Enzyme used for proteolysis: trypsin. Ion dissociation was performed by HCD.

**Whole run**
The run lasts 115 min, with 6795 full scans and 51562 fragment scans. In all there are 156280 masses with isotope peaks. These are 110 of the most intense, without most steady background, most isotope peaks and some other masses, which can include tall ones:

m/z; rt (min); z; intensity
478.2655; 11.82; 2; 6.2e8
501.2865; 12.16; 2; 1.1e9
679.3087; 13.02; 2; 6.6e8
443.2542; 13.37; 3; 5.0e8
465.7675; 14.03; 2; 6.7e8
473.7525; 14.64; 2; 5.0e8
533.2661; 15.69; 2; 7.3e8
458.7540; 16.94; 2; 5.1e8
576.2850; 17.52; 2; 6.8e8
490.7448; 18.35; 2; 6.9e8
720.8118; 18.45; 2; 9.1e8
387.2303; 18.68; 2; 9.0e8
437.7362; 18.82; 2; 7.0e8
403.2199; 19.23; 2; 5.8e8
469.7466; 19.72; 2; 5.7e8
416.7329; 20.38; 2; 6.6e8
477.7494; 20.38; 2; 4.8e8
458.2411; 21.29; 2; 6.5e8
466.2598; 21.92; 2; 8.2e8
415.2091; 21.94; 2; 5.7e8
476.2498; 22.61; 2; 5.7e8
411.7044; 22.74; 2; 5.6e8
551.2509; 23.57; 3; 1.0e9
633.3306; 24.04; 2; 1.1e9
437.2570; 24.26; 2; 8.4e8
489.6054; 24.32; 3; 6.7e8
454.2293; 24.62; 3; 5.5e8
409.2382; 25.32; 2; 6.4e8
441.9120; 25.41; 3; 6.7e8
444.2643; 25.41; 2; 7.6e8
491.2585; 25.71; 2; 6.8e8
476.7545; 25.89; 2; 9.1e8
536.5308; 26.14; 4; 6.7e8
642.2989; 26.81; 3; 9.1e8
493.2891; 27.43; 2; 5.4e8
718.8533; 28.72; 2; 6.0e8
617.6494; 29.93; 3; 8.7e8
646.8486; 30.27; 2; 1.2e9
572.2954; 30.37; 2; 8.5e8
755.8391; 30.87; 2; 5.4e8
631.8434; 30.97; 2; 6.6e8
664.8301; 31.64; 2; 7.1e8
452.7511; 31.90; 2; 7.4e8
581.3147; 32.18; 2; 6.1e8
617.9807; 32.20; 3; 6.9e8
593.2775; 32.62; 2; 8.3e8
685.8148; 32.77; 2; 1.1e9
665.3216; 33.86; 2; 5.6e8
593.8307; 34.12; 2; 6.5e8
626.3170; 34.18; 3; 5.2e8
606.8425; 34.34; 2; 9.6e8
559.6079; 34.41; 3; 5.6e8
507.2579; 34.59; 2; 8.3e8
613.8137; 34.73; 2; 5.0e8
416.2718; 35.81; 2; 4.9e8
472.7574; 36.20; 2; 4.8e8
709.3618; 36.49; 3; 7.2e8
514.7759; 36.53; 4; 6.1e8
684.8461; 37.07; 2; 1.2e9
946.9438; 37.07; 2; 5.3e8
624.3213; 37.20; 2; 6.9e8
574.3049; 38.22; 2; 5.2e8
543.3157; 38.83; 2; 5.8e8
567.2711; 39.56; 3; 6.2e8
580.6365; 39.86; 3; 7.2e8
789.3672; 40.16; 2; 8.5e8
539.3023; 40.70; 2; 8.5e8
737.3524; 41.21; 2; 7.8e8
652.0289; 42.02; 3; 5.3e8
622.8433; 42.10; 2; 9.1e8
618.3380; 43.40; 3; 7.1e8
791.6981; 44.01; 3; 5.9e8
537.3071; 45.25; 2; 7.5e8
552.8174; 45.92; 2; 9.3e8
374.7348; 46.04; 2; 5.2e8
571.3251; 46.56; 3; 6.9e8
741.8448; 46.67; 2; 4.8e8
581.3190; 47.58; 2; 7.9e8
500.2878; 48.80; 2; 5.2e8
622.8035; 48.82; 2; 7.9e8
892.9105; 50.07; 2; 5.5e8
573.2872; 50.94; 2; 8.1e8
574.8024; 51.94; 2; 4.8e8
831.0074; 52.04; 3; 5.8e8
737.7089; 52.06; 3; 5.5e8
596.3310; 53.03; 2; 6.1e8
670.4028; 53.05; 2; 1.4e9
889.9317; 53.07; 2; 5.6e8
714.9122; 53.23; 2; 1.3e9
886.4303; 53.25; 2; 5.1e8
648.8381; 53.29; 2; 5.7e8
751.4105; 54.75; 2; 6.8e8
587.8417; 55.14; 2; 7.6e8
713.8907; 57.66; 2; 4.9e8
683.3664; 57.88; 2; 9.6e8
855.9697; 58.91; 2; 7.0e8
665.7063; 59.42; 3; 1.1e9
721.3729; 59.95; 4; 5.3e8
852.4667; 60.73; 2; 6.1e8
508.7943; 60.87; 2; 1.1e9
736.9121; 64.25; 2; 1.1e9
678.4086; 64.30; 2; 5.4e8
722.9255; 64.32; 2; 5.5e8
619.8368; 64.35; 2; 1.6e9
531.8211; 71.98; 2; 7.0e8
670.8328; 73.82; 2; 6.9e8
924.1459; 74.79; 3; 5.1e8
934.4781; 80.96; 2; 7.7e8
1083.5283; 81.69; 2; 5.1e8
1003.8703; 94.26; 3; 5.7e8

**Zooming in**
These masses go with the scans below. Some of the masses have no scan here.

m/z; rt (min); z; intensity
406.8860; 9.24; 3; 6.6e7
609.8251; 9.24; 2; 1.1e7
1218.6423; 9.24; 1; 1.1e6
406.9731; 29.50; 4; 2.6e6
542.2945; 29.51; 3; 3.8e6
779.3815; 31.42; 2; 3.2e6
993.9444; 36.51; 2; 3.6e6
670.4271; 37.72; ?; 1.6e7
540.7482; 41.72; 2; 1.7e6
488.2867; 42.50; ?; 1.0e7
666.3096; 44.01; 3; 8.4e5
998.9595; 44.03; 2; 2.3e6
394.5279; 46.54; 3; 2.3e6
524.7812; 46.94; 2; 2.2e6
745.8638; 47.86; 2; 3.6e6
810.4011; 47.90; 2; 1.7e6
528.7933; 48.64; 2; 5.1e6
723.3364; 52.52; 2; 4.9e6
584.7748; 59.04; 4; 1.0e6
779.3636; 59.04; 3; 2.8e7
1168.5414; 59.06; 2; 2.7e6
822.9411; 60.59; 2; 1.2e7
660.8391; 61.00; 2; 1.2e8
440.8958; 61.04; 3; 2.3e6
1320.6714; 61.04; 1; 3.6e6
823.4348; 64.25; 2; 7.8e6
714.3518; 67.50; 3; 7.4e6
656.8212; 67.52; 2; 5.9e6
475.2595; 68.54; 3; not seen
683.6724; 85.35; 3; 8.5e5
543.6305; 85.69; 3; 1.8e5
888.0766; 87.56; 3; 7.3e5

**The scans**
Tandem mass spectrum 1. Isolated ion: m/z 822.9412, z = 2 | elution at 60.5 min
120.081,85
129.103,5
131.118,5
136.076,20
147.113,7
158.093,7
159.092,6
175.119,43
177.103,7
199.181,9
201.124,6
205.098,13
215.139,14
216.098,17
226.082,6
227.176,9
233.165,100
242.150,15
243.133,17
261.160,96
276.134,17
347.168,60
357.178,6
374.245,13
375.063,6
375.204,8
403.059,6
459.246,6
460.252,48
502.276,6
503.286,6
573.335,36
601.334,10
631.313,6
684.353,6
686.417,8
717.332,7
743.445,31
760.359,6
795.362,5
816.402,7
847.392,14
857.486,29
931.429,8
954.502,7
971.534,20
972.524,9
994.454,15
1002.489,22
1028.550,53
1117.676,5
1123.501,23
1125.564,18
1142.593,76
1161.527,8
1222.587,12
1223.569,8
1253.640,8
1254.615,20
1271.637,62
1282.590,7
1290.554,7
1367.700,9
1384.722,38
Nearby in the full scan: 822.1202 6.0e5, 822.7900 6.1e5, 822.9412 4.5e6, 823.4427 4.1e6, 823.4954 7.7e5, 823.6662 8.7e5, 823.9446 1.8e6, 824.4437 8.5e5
Peak annotations:
a2: 233.17
b2: 261.16
imm. F: 120.08
y11: 1142.59
y12: 1271.64
y3: 347.17
y10: 1028.55
y4: 460.25
y1: 175.12
y13: 1384.72
y5: 573.34
y7: 743.45
y8: 857.49
y9: 971.53
y12-NH3: 1254.62
y11-NH3: 1125.56
int LE: 243.13
int LE-CO: 215.14
b3: 374.25
int LL-CO: 199.18
y13-NH3: 1367.70
int LL: 227.18
y6: 686.42
y9-NH3: 954.50
y1-NH3: 158.09
b4: 503.29
y13-NH3²⁺: 684.35
int LEN: 357.18
Best hit: FLLENGNNGLLLGDR
Assignment confidence: 0.99
Likely also present: GFAFVEFSEEAGAQR, charge 2, m/z 822.89; its peaks: b2 205.10, b3 276.13, y5 502.28, y6 631.31, y7 760.36, y8 847.39, y9 994.45, y10 1123.50

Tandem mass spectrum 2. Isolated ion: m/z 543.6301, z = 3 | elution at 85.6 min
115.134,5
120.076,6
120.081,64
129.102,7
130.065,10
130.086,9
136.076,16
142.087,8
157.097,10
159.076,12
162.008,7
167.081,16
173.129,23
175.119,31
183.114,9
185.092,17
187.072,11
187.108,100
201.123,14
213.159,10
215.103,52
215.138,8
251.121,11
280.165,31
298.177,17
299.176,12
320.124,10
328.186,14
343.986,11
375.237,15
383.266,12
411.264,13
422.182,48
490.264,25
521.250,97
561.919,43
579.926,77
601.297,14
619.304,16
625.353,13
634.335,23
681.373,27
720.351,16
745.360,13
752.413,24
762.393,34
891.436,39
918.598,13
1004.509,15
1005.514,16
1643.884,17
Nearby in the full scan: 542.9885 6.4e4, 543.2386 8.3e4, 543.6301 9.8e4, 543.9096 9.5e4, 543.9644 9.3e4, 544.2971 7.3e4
Peak annotations:
a2: 187.11
y4: 521.25
b2: 215.10
y3: 422.18
y7: 891.44
y6: 762.39
int LPS-H2O: 280.17
y1: 175.12
y5: 634.34
int SI-CO: 173.13
int LPS: 298.18
int PS: 185.09
int PS-H2O: 167.08
int SI: 201.12
b3: 328.19
b6: 625.35
y6-NH3: 745.36
int LPSI: 411.26
int PS-CO: 157.10
int VL: 213.16
int SI-H2O: 183.11
Best hit: DVLPSILEQIVSC(cam)R
Assignment confidence: 0.99

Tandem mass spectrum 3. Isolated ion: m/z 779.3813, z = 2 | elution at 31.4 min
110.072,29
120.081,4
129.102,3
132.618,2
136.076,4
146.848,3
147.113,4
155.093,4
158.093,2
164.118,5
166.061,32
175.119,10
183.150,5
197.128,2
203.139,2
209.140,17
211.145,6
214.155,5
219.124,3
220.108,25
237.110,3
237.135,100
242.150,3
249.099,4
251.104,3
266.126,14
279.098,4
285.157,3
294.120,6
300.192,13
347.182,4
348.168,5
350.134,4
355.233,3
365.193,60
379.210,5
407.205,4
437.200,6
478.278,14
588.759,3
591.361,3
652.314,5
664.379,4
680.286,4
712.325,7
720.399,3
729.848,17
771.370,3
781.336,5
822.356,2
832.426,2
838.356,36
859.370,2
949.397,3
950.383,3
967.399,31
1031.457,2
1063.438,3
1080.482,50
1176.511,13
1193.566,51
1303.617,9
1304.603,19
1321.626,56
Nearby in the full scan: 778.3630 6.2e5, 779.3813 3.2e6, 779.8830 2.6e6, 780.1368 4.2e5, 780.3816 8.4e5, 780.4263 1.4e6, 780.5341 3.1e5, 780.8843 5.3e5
Peak annotations:
b2: 237.14
b3: 365.19
y11: 1321.63
y10: 1193.57
y9: 1080.48
y7: 838.36
y8: 967.40
imm. H: 110.07
y11-NH3: 1304.60
y12²⁺: 729.85
a2: 209.14
b4: 478.28
int HQ: 266.13
y1: 175.12
y11-H2O: 1303.62
y3: 437.20
y6: 781.34
b3-NH3: 348.17
y11-H2O²⁺: 652.31
int HQI: 379.21
int QI-CO: 214.16
y5: 680.29
b3-H2O: 347.18
b5: 591.36
b2-H2O: 219.12
int QI: 242.15
int QIL: 355.23
b6: 720.40
y1-NH3: 158.09
Best hit: VHQILEGTNEMMR
Assignment confidence: 0.99

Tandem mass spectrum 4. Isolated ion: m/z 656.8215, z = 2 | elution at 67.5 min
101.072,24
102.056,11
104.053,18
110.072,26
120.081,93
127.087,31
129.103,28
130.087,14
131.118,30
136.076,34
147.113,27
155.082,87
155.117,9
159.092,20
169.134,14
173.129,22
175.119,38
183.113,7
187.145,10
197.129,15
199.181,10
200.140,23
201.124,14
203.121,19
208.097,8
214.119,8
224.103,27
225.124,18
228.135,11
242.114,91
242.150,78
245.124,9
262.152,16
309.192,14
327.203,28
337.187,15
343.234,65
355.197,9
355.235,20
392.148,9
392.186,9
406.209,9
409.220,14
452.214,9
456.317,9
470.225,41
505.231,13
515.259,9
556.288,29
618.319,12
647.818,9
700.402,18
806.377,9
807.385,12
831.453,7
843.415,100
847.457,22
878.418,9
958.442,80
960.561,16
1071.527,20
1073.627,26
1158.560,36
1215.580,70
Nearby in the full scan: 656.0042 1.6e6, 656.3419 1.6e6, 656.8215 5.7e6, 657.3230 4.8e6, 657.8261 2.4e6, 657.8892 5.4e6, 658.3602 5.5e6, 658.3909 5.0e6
Peak annotations:
y6: 843.42
imm. F: 120.08
b3: 242.11
b2: 155.08
y7: 958.44
y10: 1215.58
b5: 470.23
y1: 175.12
y9: 1158.56
a2: 127.09
y4: 556.29
a4: 327.20
b3-H2O: 224.10
int SL-CO: 173.13
y8: 1071.53
imm. W: 159.09
y2: 262.15
b4-H2O: 337.19
y3: 409.22
int SL: 201.12
b5-H2O: 452.21
parent-H2O²⁺: 647.82
y2-NH3: 245.12
b4: 355.20
a3: 214.12
int SL-H2O: 183.11
Best hit: PGSLDWTFFSR
Assignment confidence: 0.99

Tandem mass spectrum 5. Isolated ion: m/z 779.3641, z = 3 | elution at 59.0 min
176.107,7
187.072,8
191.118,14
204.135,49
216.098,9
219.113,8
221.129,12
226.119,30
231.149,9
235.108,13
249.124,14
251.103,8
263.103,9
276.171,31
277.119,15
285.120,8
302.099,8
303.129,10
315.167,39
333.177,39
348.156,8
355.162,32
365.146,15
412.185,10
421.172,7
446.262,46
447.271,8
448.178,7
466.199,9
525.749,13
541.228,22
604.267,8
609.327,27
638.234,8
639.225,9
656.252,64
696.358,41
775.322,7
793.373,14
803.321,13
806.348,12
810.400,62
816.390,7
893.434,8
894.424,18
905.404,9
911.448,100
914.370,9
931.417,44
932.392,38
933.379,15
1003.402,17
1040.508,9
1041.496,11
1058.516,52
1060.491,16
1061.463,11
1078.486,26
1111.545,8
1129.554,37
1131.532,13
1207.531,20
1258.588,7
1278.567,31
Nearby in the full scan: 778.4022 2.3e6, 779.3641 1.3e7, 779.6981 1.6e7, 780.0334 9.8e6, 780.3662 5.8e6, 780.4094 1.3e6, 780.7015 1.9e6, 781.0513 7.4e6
Peak annotations:
y8: 911.45
int PQEGED: 656.25
y7: 810.40
y9: 1058.52
y2: 204.14
y4: 446.26
b8: 931.42
y6: 696.36
y3: 333.18
y3-H2O: 315.17
y10: 1129.55
int PQE: 355.16
b11: 1278.57
b2: 276.17
int PQ: 226.12
y5: 609.33
b9: 1078.49
int PQEGE: 541.23
b10: 1207.53
y8-NH3: 894.42
int FE: 277.12
int NSY: 365.15
int FT: 249.12
y7-NH3: 793.37
int AF-CO: 191.12
int DF-CO: 235.11
int FT-CO: 221.13
y9-NH3: 1041.50
b9-NH3: 1061.46
int PQEG: 412.19
int TNS: 303.13
int TN: 216.10
y9-H2O: 1040.51
int DF: 263.10
b10²⁺: 604.27
int EG: 187.07
int AF: 219.11
y8-H2O: 893.43
int TNS-H2O: 285.12
int GED: 302.10
int SY: 251.10
int FEA: 348.16
y10-H2O: 1111.55
y11: 1258.59
b7: 816.39
Best hit: FKPQEGEDFEAFTNSYLEGK
Assignment confidence: 0.99

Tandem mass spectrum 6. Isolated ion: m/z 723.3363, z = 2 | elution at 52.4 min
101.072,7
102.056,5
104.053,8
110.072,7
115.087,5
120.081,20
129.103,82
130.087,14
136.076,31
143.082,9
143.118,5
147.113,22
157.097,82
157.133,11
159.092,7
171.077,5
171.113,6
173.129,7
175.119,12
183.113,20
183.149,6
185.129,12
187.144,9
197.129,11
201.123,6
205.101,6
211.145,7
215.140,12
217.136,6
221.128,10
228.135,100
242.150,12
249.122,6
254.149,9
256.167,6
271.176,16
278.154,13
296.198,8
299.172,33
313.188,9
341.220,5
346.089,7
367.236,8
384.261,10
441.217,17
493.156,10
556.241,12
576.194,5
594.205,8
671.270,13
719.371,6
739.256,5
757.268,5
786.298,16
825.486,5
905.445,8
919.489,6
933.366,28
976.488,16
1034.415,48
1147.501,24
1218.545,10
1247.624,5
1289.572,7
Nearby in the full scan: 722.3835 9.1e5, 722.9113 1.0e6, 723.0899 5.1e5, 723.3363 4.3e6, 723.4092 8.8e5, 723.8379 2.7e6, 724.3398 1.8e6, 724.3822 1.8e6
Peak annotations:
b3: 228.14
a2: 129.10
b2: 157.10
y8: 1034.42
b4: 299.17
imm. Y: 136.08
y7: 933.37
y9: 1147.50
y1: 147.11
imm. F: 120.08
y3: 441.22
y6: 786.30
a4: 271.18
y1-NH3: 130.09
y5: 671.27
y2: 278.15
int AL: 185.13
int VAA: 242.15
y4: 556.24
int LT: 215.14
int AL-CO: 157.13
int LT-H2O: 197.13
int FDDD: 493.16
int TF-CO: 221.13
y10: 1218.55
int AA: 143.08
int LT-CO: 187.14
imm. M: 104.05
int DDD: 346.09
y11: 1289.57
int AAL: 256.17
int VA: 171.11
int TF: 249.12
int VA-CO: 143.12
int AA-CO: 115.09
Best hit: GVAALTFDDDYMK
Assignment confidence: 0.99

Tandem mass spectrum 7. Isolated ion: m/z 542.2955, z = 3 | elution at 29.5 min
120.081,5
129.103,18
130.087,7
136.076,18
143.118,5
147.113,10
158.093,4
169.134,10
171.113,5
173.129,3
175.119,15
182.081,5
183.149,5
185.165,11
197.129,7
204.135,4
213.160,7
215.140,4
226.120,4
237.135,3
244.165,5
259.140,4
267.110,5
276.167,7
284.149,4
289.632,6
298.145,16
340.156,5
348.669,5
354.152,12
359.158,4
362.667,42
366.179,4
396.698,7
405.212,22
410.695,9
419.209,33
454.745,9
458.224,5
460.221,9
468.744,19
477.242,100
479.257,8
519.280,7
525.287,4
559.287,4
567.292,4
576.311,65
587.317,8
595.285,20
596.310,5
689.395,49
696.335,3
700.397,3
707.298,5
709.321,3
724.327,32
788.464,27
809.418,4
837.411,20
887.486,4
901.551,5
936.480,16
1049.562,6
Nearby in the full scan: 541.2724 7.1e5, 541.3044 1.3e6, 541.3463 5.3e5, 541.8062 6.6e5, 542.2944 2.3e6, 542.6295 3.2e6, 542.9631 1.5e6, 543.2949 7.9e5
Peak annotations:
y5: 477.24
y6: 576.31
y7: 689.40
b6²⁺: 362.67
b7²⁺: 419.21
b6: 724.33
y8: 788.46
b5: 595.29
b7: 837.41
b8²⁺: 468.74
b8: 936.48
b5²⁺: 298.15
y1: 175.12
b6-NH3²⁺: 354.15
int IV-CO: 185.17
y5-NH3: 460.22
b7-NH3²⁺: 410.70
int IV: 213.16
y2: 276.17
b9: 1049.56
b5-NH3²⁺: 289.63
b4: 458.22
int HE: 267.11
y9: 901.55
b6-NH3: 707.30
y2-NH3: 259.14
a7: 809.42
y1-NH3: 158.09
b3: 359.16
b9²⁺: 525.29
b2-H2O: 226.12
y6-NH3: 559.29
a5: 567.29
int VHE: 366.18
int VH: 237.14
a6: 696.34
Best hit: KDDVHEIVLVGGSTR
Assignment confidence: 0.99

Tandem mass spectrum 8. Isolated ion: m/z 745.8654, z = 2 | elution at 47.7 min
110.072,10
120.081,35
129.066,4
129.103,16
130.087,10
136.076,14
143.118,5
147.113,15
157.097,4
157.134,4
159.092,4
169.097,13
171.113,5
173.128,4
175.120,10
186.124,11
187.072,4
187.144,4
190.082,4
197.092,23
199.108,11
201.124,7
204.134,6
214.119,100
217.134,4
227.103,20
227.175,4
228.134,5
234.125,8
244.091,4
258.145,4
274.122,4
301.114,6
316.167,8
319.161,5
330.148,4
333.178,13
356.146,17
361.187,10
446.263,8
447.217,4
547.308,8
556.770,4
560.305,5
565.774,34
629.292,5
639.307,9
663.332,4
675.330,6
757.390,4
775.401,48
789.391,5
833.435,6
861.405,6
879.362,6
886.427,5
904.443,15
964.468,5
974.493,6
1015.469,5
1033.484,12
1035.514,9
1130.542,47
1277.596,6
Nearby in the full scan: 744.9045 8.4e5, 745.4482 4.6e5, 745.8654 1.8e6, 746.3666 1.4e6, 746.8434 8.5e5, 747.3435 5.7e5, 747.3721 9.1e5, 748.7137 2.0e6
Peak annotations:
b2: 214.12
y7: 775.40
y10: 1130.54
imm. F: 120.08
y10²⁺: 565.77
b2-NH3: 197.09
int PE: 227.10
int PEE: 356.15
y1-H2O: 129.10
y8: 904.44
y1: 147.11
y3: 333.18
y9: 1033.48
int PE-CO: 199.11
a2: 186.12
y1-NH3: 130.09
b3: 361.19
y11²⁺: 639.31
y5: 547.31
y4: 446.26
y11: 1277.60
y8-H2O: 886.43
int LG: 171.11
int LG-CO: 143.12
int PMTLGE: 629.29
y9-H2O: 1015.47
int PMT: 330.15
y2-H2O: 258.15
y10-H2O²⁺: 556.77
y7-H2O: 757.39
int GE: 187.07
Best hit: VNFPEEPMTLGEK
Assignment confidence: 0.99

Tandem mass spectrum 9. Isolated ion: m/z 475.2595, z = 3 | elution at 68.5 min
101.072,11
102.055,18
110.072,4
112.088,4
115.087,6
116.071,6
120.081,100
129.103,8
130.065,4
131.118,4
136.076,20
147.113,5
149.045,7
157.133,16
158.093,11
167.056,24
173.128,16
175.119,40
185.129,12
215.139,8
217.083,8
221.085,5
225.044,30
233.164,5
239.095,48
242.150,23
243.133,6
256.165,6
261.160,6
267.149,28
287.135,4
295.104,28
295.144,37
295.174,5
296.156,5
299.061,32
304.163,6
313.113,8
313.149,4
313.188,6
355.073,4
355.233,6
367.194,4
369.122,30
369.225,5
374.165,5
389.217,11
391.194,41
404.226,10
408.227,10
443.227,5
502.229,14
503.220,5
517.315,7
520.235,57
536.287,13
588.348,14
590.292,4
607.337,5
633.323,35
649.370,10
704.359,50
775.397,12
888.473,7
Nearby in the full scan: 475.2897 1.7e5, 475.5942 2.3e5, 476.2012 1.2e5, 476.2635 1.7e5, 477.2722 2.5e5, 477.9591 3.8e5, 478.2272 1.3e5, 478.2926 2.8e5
Peak annotations:
imm. F: 120.08
y4: 520.24
y6: 704.36
y3: 391.19
y1: 175.12
b2: 295.14
y5: 633.32
a2: 267.15
int IQ: 242.15
imm. E: 102.06
int LA-CO: 157.13
y4-H2O: 502.23
b4: 536.29
y7: 775.40
int LA: 185.13
imm. Q: 101.07
int FIQ: 389.22
y1-NH3: 158.09
b3: 408.23
b5: 649.37
int ES: 217.08
int LE-CO: 215.14
y8: 888.47
int LAA: 256.17
int IQL: 355.23
int LE: 243.13
int FI: 261.16
int QLA: 313.19
y2: 304.16
y3-NH3: 374.17
int FI-CO: 233.16
imm. R-NH3: 112.09
y2-NH3: 287.14
Best hit: FFIQLAALESER
Assignment confidence: 0.99

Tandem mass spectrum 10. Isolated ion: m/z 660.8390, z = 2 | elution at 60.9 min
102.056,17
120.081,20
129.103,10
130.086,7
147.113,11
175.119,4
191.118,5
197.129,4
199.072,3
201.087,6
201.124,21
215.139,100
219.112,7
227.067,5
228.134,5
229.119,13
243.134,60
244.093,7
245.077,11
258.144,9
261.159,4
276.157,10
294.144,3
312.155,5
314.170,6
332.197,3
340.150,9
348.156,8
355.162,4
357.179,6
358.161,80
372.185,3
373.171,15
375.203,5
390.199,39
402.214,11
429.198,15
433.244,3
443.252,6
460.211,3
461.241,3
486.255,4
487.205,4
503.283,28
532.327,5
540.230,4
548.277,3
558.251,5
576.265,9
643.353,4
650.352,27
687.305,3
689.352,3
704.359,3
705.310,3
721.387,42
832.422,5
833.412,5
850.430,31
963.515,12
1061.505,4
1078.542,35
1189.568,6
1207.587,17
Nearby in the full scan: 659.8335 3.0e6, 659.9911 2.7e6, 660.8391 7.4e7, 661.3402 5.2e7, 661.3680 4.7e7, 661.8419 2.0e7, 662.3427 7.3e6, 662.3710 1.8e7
Peak annotations:
a2: 215.14
b3: 358.16
b2: 243.13
y6: 721.39
y3: 390.20
y9: 1078.54
y7: 850.43
y4: 503.28
y5: 650.35
int DL-CO: 201.12
imm. F: 120.08
y10: 1207.59
imm. E: 102.06
y3-NH3: 373.17
int DLEA: 429.20
int DL: 229.12
y8: 963.52
int ED: 245.08
y1: 147.11
y1-H2O: 129.10
y2: 276.16
y2-H2O: 258.14
b3-H2O: 340.15
int EAF: 348.16
y1-NH3: 130.09
int AF: 219.11
int NE: 244.09
int EA: 201.09
int LEA: 314.17
int LNE: 357.18
y10-H2O: 1189.57
int ED-H2O: 227.07
y7-H2O: 832.42
int LN: 228.13
int AF-CO: 191.12
int FLN: 375.20
y7-NH3: 833.41
y4-NH3: 486.26
int EDLE: 487.21
int FL: 261.16
int LEAF: 461.24
y6-NH3: 704.36
int AFL: 332.20
y3-H2O: 372.19
Best hit: IEDLEAFLNEK
Assignment confidence: 0.99

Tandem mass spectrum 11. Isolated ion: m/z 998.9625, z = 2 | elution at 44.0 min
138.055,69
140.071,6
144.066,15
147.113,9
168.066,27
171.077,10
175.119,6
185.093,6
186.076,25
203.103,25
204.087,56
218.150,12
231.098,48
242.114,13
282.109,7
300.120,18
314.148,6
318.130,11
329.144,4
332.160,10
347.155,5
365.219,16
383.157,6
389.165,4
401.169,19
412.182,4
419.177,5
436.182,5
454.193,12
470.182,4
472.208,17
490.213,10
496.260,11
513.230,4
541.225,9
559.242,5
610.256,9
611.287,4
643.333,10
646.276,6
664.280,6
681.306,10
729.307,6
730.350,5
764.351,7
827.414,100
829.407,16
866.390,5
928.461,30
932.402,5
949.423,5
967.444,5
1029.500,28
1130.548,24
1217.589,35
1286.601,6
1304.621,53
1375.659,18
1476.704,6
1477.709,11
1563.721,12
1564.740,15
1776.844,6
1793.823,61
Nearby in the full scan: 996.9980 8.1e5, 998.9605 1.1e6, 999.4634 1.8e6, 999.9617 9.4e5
Peak annotations:
y7: 827.41
HexNAc fragment oxonium: 138.06
Y0: 1793.82
HexNAc oxonium: 204.09
y12: 1304.62
b2: 231.10
y11: 1217.59
y8: 928.46
y9: 1029.50
HexNAc-2H2O oxonium: 168.07
HexNAc-H2O oxonium: 186.08
a2: 203.10
y10: 1130.55
b4-H2O: 401.17
b3-H2O: 300.12
y13: 1375.66
b5-H2O: 472.21
y3: 365.22
HexNAc fragment oxonium: 144.07
y2: 218.15
y4: 496.26
b3: 318.13
y14 M+1: 1477.71
int PSFMFA: 681.31
b5: 490.21
y5: 643.33
int PSF: 332.16
y1: 147.11
int PSF-H2O: 314.15
y14: 1476.70
y12-H2O: 1286.60
b7: 664.28
int PS: 185.09
int STAS: 347.16
b4: 419.18
b6-H2O: 559.24
int ESTA: 389.17
Best hit: TESTASSTTTPSFMFAK with O-linked sugar of composition HexNAc1 (+203.079 Da) (unlocalised)
Assignment confidence: 0.90

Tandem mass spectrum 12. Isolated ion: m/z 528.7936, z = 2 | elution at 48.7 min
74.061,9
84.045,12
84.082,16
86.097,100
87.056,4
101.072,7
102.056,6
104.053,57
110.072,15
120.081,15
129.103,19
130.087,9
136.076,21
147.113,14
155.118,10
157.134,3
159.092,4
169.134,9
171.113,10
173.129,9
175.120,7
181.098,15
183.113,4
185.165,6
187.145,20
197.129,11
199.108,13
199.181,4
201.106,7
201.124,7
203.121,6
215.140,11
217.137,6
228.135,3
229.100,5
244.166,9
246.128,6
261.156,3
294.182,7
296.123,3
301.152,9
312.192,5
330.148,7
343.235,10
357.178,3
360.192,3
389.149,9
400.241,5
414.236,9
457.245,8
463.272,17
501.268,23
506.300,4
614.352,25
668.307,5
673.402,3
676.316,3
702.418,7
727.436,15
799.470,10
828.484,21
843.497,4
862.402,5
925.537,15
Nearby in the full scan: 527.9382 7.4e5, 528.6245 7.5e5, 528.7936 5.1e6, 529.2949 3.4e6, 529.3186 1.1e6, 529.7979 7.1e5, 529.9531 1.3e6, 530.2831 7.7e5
Peak annotations:
imm. L/I: 86.10
imm. M: 104.05
y6: 614.35
y5: 501.27
y8: 828.48
int TI-CO: 187.15
y1-H2O: 129.10
y9²⁺: 463.27
imm. K-NH3: 84.08
y7: 727.44
y9: 925.54
int PT-H2O: 181.10
y1: 147.11
int PT: 199.11
int TI-H2O: 197.13
int TI: 215.14
int PT-CO: 171.11
int LS-CO: 173.13
y4: 414.24
y3: 301.15
imm. T: 74.06
y1-NH3: 130.09
int PTI-H2O: 294.18
int LS: 201.12
a2: 201.11
b3: 330.15
b2: 229.10
int PTI: 312.19
int LS-H2O: 183.11
Best hit: MPTILSIN(-nh3)GK
Assignment confidence: 0.70

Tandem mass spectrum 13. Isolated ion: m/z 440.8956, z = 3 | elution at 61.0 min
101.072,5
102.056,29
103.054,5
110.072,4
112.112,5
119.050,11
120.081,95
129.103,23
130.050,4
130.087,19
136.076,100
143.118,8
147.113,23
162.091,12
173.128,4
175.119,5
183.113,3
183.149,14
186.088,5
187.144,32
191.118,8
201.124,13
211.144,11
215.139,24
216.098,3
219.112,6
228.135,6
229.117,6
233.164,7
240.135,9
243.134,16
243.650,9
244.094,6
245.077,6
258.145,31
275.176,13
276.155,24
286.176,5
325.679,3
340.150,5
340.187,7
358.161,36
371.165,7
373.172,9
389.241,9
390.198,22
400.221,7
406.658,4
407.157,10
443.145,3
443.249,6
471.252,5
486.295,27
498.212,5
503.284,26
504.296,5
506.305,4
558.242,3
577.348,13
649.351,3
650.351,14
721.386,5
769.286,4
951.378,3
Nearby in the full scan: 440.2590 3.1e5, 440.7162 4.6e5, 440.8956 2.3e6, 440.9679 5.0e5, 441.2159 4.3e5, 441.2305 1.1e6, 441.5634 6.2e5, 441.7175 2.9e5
The same neutral mass as scan 10, at another charge and at about the same time. Shared peaks include scan 10's b2, b3, y1, y2, y3, y4, y5 and y6.
Peak annotations:
imm. F: 120.08
b3: 358.16
y2-H2O: 258.15
imm. E: 102.06
y4: 503.28
y2: 276.16
a2: 215.14
y1: 147.11
y1-H2O: 129.10
y3: 390.20
y1-NH3: 130.09
b2: 243.13
y5: 650.35
int DL-CO: 201.12
y3-NH3: 373.17
int AF-CO: 191.12
int ED: 245.08
int AF: 219.11
int DL: 229.12
int LN: 228.14
int NE: 244.09
b3-H2O: 340.15
y6: 721.39
int NE-CO: 216.10
y5²⁺: 325.68
Best hit: IEDLEAFLNEK
Assignment confidence: 0.99

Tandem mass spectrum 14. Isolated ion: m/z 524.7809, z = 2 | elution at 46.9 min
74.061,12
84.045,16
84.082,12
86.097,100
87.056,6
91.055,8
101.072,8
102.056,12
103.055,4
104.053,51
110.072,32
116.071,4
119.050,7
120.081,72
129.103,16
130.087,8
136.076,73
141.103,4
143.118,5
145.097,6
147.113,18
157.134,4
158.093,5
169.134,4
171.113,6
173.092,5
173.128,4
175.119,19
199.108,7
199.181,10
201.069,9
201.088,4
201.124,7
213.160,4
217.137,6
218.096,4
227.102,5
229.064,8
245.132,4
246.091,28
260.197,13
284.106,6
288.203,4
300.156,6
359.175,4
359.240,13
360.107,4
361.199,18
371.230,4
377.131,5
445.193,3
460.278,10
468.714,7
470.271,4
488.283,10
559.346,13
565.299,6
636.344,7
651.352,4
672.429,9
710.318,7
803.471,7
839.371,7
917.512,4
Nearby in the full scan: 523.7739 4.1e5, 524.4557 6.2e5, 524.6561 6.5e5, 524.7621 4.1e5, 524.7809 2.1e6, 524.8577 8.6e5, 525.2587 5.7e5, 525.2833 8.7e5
Peak annotations:
imm. L/I: 86.10
imm. M: 104.05
b2: 246.09
y1: 147.11
y1-H2O: 129.10
imm. E-H2O: 84.05
y5: 559.35
y2: 260.20
imm. E: 102.06
imm. K-NH3: 84.08
y4: 460.28
y6: 672.43
y1-NH3: 130.09
b2-NH3: 229.06
y7: 803.47
imm. N: 87.06
int VAE: 300.16
b3: 377.13
b3-NH3: 360.11
y3-H2O: 371.23
a2: 218.10
int NML: 359.18
y8: 917.51
Best hit: MNMLVAELK
Assignment confidence: 0.99

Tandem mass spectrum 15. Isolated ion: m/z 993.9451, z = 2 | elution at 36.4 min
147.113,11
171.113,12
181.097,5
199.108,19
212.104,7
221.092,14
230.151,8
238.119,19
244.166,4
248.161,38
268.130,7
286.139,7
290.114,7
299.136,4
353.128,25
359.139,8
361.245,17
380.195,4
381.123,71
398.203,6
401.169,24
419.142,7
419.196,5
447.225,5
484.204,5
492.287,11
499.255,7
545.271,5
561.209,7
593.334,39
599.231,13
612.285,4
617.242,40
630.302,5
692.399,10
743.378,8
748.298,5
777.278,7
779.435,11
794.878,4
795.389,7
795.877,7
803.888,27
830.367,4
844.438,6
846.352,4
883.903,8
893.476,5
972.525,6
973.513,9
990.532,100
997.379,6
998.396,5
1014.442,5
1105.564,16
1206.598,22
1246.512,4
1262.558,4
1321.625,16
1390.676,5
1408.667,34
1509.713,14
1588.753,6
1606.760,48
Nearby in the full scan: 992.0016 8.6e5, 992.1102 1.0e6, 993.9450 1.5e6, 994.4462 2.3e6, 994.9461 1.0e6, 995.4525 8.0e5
Peak annotations:
y9: 990.53
b3: 381.12
y15: 1606.76
int PTSDTD: 617.24
y5: 593.33
y2: 248.16
y13: 1408.67
y15²⁺: 803.89
a3: 353.13
int PTSD: 401.17
y11: 1206.60
int PT: 199.11
y3: 361.25
y10: 1105.56
y12: 1321.63
b2: 221.09
y14: 1509.71
int PT-CO: 171.11
y4: 492.29
y1: 147.11
y7: 779.44
y6: 692.40
y9-NH3: 973.51
y2-H2O: 230.15
int C(cam)PT: 359.14
y16²⁺: 883.90
int SDTD: 419.14
int PTS-H2O: 268.13
int PN: 212.10
b5-H2O: 561.21
int PTS: 286.14
int PNSVT: 499.26
int PNSV: 398.20
y9-H2O: 972.53
y15-H2O: 1588.75
int PT-H2O: 181.10
int TMIT: 447.23
int SVTM: 419.20
y8: 893.48
y15-H2O²⁺: 794.88
int PNS: 299.14
Best hit: YGC(cam)PTSDTDPNSVTMITK
Assignment confidence: 0.99

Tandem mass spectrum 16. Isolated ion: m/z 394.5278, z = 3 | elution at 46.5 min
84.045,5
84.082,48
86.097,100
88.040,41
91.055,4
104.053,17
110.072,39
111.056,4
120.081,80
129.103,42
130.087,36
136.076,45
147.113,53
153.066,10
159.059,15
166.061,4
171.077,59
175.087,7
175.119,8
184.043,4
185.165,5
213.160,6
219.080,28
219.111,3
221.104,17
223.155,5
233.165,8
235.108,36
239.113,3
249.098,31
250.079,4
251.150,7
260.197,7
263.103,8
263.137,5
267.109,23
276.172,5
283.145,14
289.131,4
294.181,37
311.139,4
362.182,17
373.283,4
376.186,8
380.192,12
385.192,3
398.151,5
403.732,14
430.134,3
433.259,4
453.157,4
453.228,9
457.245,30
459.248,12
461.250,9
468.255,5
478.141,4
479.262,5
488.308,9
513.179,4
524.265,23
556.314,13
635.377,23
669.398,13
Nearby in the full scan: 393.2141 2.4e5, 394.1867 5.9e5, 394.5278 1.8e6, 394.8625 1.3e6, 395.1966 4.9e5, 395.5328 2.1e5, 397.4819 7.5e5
Peak annotations:
imm. L/I: 86.10
imm. F: 120.08
y1: 147.11
imm. K-NH3: 84.08
imm. Y: 136.08
y1-H2O: 129.10
a1: 88.04
imm. H: 110.07
y2: 294.18
y1-NH3: 130.09
int EH-H2O: 249.10
y3: 457.25
a2: 219.08
int EH: 267.11
imm. M: 104.05
int EHL-H2O: 362.18
y6²⁺: 403.73
int YF-CO: 283.15
y5: 669.40
y4: 556.31
int EHL: 380.19
y7-H2O²⁺: 459.25
int HL: 251.15
int LV: 213.16
int LV-CO: 185.17
imm. E-H2O: 84.05
int HL-CO: 223.16
int VY: 263.14
y7²⁺: 468.26
int MEH: 398.15
y2-H2O: 276.17
int EHLV: 479.26
b4: 513.18
int YF: 311.14
int EH-CO: 239.11
Best hit: DMEHLVYFK
Assignment confidence: 0.99

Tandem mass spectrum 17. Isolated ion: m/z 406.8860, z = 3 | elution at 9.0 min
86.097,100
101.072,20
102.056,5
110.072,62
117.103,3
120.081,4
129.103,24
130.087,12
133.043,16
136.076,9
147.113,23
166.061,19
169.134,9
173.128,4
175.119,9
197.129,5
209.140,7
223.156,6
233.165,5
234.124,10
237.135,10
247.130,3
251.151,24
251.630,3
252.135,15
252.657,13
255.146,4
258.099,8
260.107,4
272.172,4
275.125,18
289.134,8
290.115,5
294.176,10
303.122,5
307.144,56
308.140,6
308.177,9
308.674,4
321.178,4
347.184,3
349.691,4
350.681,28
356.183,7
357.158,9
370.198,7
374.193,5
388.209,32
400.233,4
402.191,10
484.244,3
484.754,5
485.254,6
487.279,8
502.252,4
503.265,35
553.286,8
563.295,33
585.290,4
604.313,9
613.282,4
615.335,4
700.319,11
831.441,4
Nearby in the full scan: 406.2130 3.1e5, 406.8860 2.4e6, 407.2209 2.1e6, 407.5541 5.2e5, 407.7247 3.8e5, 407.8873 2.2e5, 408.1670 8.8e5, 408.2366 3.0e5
Peak annotations:
imm. L/I: 86.10
imm. H: 110.07
y2: 307.14
y4: 503.27
b3: 388.21
y1-H2O: 129.10
b2: 251.15
y1: 147.11
imm. Q: 101.07
int HH: 275.13
imm. C(cam): 133.04
y4²⁺: 252.14
y1-NH3: 130.09
int HV: 237.14
int PV-CO: 169.13
y5: 604.31
int PVC(cam): 357.16
y2-H2O: 289.13
b4: 487.28
y9²⁺: 553.29
int HV-CO: 209.14
b3-H2O: 370.20
a2: 223.16
y4-H2O: 485.25
y2-NH3: 290.12
int PV: 197.13
y8²⁺: 484.75
int HHV: 374.19
y7: 831.44
int HHVQ: 502.25
b6-H2O²⁺: 349.69
int VC(cam): 260.11
b5: 615.34
int HH-CO: 247.13
Best hit: IHHVQTPVC(cam)K
Assignment confidence: 0.99

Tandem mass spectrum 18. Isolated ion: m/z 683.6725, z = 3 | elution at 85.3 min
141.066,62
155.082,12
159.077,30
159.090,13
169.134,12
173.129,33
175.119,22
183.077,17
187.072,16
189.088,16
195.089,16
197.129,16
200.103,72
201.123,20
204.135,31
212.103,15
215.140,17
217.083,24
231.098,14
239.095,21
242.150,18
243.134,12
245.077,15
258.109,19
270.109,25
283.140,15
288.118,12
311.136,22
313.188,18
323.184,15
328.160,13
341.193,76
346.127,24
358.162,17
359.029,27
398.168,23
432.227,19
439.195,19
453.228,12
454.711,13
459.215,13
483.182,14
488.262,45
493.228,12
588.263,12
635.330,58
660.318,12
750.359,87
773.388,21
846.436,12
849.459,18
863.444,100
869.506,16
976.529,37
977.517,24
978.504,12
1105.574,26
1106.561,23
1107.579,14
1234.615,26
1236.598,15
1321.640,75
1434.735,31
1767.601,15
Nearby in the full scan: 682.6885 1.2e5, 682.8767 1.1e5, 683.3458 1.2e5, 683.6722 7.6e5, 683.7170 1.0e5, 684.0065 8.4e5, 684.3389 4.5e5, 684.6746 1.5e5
Peak annotations:
y7: 863.44
y6: 750.36
y3: 341.19
y11: 1321.64
int AQ: 200.10
b2-H2O: 141.07
y5: 635.33
y4: 488.26
y8: 976.53
int LS-CO: 173.13
y2: 204.14
y12: 1434.74
b2: 159.08
y10: 1234.62
y9: 1105.57
b3-H2O: 270.11
int SEE: 346.13
int SE: 217.08
b5-H2O: 398.17
y13-NH3²⁺: 773.39
int LS: 201.12
int EGA: 258.11
y7²⁺: 432.23
int QL: 242.15
int AQL: 313.19
int EI-CO: 215.14
int EG: 187.07
int SE-CO: 189.09
int HG: 195.09
y3-H2O: 323.18
int TE: 231.10
int GAAQ: 328.16
b3: 288.12
int EI: 243.13
Best hit: GTEGAAQLSEEILDFFHGK
Assignment confidence: 0.99

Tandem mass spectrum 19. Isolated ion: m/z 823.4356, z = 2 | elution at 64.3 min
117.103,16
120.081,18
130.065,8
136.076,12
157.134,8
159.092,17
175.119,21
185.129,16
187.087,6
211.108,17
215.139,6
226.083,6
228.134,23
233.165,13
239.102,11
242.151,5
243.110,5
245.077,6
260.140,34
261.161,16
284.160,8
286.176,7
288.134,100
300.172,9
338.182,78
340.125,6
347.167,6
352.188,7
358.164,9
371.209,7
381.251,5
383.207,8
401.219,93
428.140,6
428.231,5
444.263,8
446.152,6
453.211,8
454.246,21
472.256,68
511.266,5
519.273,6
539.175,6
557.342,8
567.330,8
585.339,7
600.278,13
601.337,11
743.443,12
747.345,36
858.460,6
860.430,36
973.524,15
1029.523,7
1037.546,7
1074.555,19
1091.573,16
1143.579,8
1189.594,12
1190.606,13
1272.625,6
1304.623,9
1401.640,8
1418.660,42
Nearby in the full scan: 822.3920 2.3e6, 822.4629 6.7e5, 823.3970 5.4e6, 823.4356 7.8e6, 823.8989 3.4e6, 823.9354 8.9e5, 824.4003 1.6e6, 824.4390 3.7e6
Relative to scan 1, the neutral mass is about 0.99 Da heavier. Recurring here: that scan's b2, y1, y3 and y7. Shifted by that mass: that scan's y8 to 858.46, y10 to 1029.52, y11 to 1143.58, y12 to 1272.63.
Peak annotations:
y1: 175.12
imm. F: 120.08
b2: 261.16
a2: 233.17
y7: 743.44
y11: 1143.58
y10: 1029.52
y8: 858.46
y12: 1272.63
y3: 347.17
Best hit: FLLENGNN(deam)GLLLGDR
Assignment confidence: 0.85

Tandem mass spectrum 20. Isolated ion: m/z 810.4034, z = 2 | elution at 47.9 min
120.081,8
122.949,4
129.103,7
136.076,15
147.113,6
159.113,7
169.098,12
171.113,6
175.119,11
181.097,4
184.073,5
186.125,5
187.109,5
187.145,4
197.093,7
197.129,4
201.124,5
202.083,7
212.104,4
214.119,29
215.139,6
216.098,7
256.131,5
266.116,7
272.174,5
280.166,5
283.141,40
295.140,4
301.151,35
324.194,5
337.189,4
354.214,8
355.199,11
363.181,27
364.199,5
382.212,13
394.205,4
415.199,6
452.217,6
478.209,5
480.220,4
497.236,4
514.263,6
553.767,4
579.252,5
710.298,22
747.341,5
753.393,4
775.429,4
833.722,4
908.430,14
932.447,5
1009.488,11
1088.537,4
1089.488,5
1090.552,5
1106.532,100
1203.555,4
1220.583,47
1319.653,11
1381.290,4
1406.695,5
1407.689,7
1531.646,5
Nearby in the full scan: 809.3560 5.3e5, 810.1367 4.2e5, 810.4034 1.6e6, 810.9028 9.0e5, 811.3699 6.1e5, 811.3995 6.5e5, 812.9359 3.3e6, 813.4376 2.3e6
Peak annotations:
y10: 1106.53
y11: 1220.58
b3-H2O: 283.14
b3: 301.15
b2: 214.12
y3: 363.18
y6: 710.30
y8: 908.43
b4-H2O: 382.21
int SV-H2O: 169.10
y9: 1009.49
y1: 175.12
y12: 1319.65
int SV-CO: 159.11
int NS: 202.08
b2-NH3: 197.09
y13 M+1: 1407.69
b5: 514.26
y13: 1406.70
y4: 478.21
a2: 186.13
int TV: 201.12
y10-NH3: 1089.49
int NS-H2O: 184.07
y5: 579.25
int SV: 187.11
int NP: 212.10
b5-NH3: 497.24
y10-H2O: 1088.54
y11-NH3: 1203.56
y10²⁺: 553.77
Best hit: VNSVNPTVVMTDMGR
Assignment confidence: 0.99

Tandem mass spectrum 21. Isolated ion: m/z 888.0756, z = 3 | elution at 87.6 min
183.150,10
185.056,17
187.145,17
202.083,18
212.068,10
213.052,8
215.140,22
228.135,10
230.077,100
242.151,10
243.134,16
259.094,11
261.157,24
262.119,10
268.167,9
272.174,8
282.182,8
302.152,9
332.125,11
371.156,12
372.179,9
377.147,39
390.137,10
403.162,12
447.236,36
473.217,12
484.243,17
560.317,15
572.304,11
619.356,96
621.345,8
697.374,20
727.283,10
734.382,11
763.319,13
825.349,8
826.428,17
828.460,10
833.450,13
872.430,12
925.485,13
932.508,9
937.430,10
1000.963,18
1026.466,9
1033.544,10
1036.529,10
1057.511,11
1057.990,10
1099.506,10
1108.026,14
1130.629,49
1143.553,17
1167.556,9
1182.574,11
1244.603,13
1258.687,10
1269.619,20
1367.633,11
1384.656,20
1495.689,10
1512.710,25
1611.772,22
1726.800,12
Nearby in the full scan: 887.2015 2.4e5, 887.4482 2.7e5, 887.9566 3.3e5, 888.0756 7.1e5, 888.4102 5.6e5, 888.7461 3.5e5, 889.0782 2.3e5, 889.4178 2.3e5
Peak annotations:
b2: 230.08
b3: 377.15
y3: 447.24
y12: 1512.71
y2: 261.16
y13: 1611.77
int TL: 215.14
y11: 1384.66
y10: 1269.62
y5: 697.37
y16²⁺: 1000.96
a2: 202.08
int TL-CO: 187.15
y6: 826.43
y19²⁺: 1143.55
int LE: 243.13
y4: 560.32
y18²⁺: 1108.03
y7: 925.49
int EE: 259.09
y17²⁺: 1057.51
y11-NH3: 1367.63
y9: 1182.57
b19-H2O²⁺: 1099.51
int VQ: 228.14
y12-NH3: 1495.69
int NF: 262.12
b2-H2O: 212.07
y8-NH3: 1036.53
int LEE: 372.18
b2-NH3: 213.05
Best hit: DNFATLEEMVQDSEQVEHIWNK
Assignment confidence: 0.99

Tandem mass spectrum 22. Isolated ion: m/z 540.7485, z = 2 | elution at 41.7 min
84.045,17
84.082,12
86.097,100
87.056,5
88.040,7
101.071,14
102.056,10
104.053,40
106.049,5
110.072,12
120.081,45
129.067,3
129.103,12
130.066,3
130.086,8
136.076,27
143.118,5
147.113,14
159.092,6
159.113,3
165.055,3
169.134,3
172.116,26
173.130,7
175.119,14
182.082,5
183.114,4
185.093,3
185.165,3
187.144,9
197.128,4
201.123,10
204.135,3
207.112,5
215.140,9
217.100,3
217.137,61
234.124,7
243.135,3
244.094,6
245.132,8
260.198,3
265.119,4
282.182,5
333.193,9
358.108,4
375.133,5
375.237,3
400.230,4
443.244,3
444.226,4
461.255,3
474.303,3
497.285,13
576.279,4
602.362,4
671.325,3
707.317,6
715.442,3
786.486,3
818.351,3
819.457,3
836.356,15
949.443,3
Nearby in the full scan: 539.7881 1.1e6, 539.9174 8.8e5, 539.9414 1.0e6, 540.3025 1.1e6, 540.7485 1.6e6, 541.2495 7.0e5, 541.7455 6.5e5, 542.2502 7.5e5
Peak annotations:
imm. L/I: 86.10
a2: 217.14
imm. M: 104.05
imm. E-H2O: 84.05
y6: 836.36
y1: 147.11
imm. Q: 101.07
y1-H2O: 129.10
imm. K-NH3: 84.08
imm. E: 102.06
y2: 333.19
int IE-CO: 215.14
b2: 245.13
y1-NH3: 130.09
imm. D: 88.04
imm. W: 159.09
y5: 707.32
int DQ: 244.09
int MDQ: 375.13
y3-NH3: 444.23
y4: 576.28
y3-H2O: 443.24
y7: 949.44
int IE: 243.14
y3: 461.26
y6-H2O: 818.35
Best hit: MIEMDQWK
Assignment confidence: 0.99

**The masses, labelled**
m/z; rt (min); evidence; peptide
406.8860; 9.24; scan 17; IHHVQTPVC(cam)K
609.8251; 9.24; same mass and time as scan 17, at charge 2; IHHVQTPVC(cam)K
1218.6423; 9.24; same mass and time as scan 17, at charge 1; IHHVQTPVC(cam)K
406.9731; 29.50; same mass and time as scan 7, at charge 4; KDDVHEIVLVGGSTR
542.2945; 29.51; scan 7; KDDVHEIVLVGGSTR
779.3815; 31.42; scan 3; VHQILEGTNEMMR
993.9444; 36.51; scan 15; YGC(cam)PTSDTDPNSVTMITK
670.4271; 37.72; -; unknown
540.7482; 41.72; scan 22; MIEMDQWK
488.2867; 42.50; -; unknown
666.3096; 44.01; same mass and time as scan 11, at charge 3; TESTASSTTTPSFMFAK with O-linked sugar of composition HexNAc1 (+203.079 Da); the site is not settled
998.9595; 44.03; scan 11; TESTASSTTTPSFMFAK, carrying O-linked sugar of composition HexNAc1 (+203.079 Da) at an undetermined site
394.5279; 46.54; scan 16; DMEHLVYFK
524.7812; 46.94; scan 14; MNMLVAELK
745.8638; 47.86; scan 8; VNFPEEPMTLGEK
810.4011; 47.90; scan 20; VNSVNPTVVMTDMGR
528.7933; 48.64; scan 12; MPTILSIN(-nh3)GK (uncertain)
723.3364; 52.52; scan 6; GVAALTFDDDYMK
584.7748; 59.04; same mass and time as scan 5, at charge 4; FKPQEGEDFEAFTNSYLEGK
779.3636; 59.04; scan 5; FKPQEGEDFEAFTNSYLEGK
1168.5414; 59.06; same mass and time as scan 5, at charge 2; FKPQEGEDFEAFTNSYLEGK
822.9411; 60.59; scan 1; FLLENGNNGLLLGDR
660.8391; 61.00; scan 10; IEDLEAFLNEK
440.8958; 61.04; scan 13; IEDLEAFLNEK
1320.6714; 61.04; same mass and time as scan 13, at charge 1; IEDLEAFLNEK
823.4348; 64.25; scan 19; FLLENGNN(deam)GLLLGDR
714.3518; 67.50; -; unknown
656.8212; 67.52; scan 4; PGSLDWTFFSR
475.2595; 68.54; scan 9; FFIQLAALESER
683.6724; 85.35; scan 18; GTEGAAQLSEEILDFFHGK
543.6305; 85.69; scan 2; DVLPSILEQIVSC(cam)R
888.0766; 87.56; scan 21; DNFATLEEMVQDSEQVEHIWNK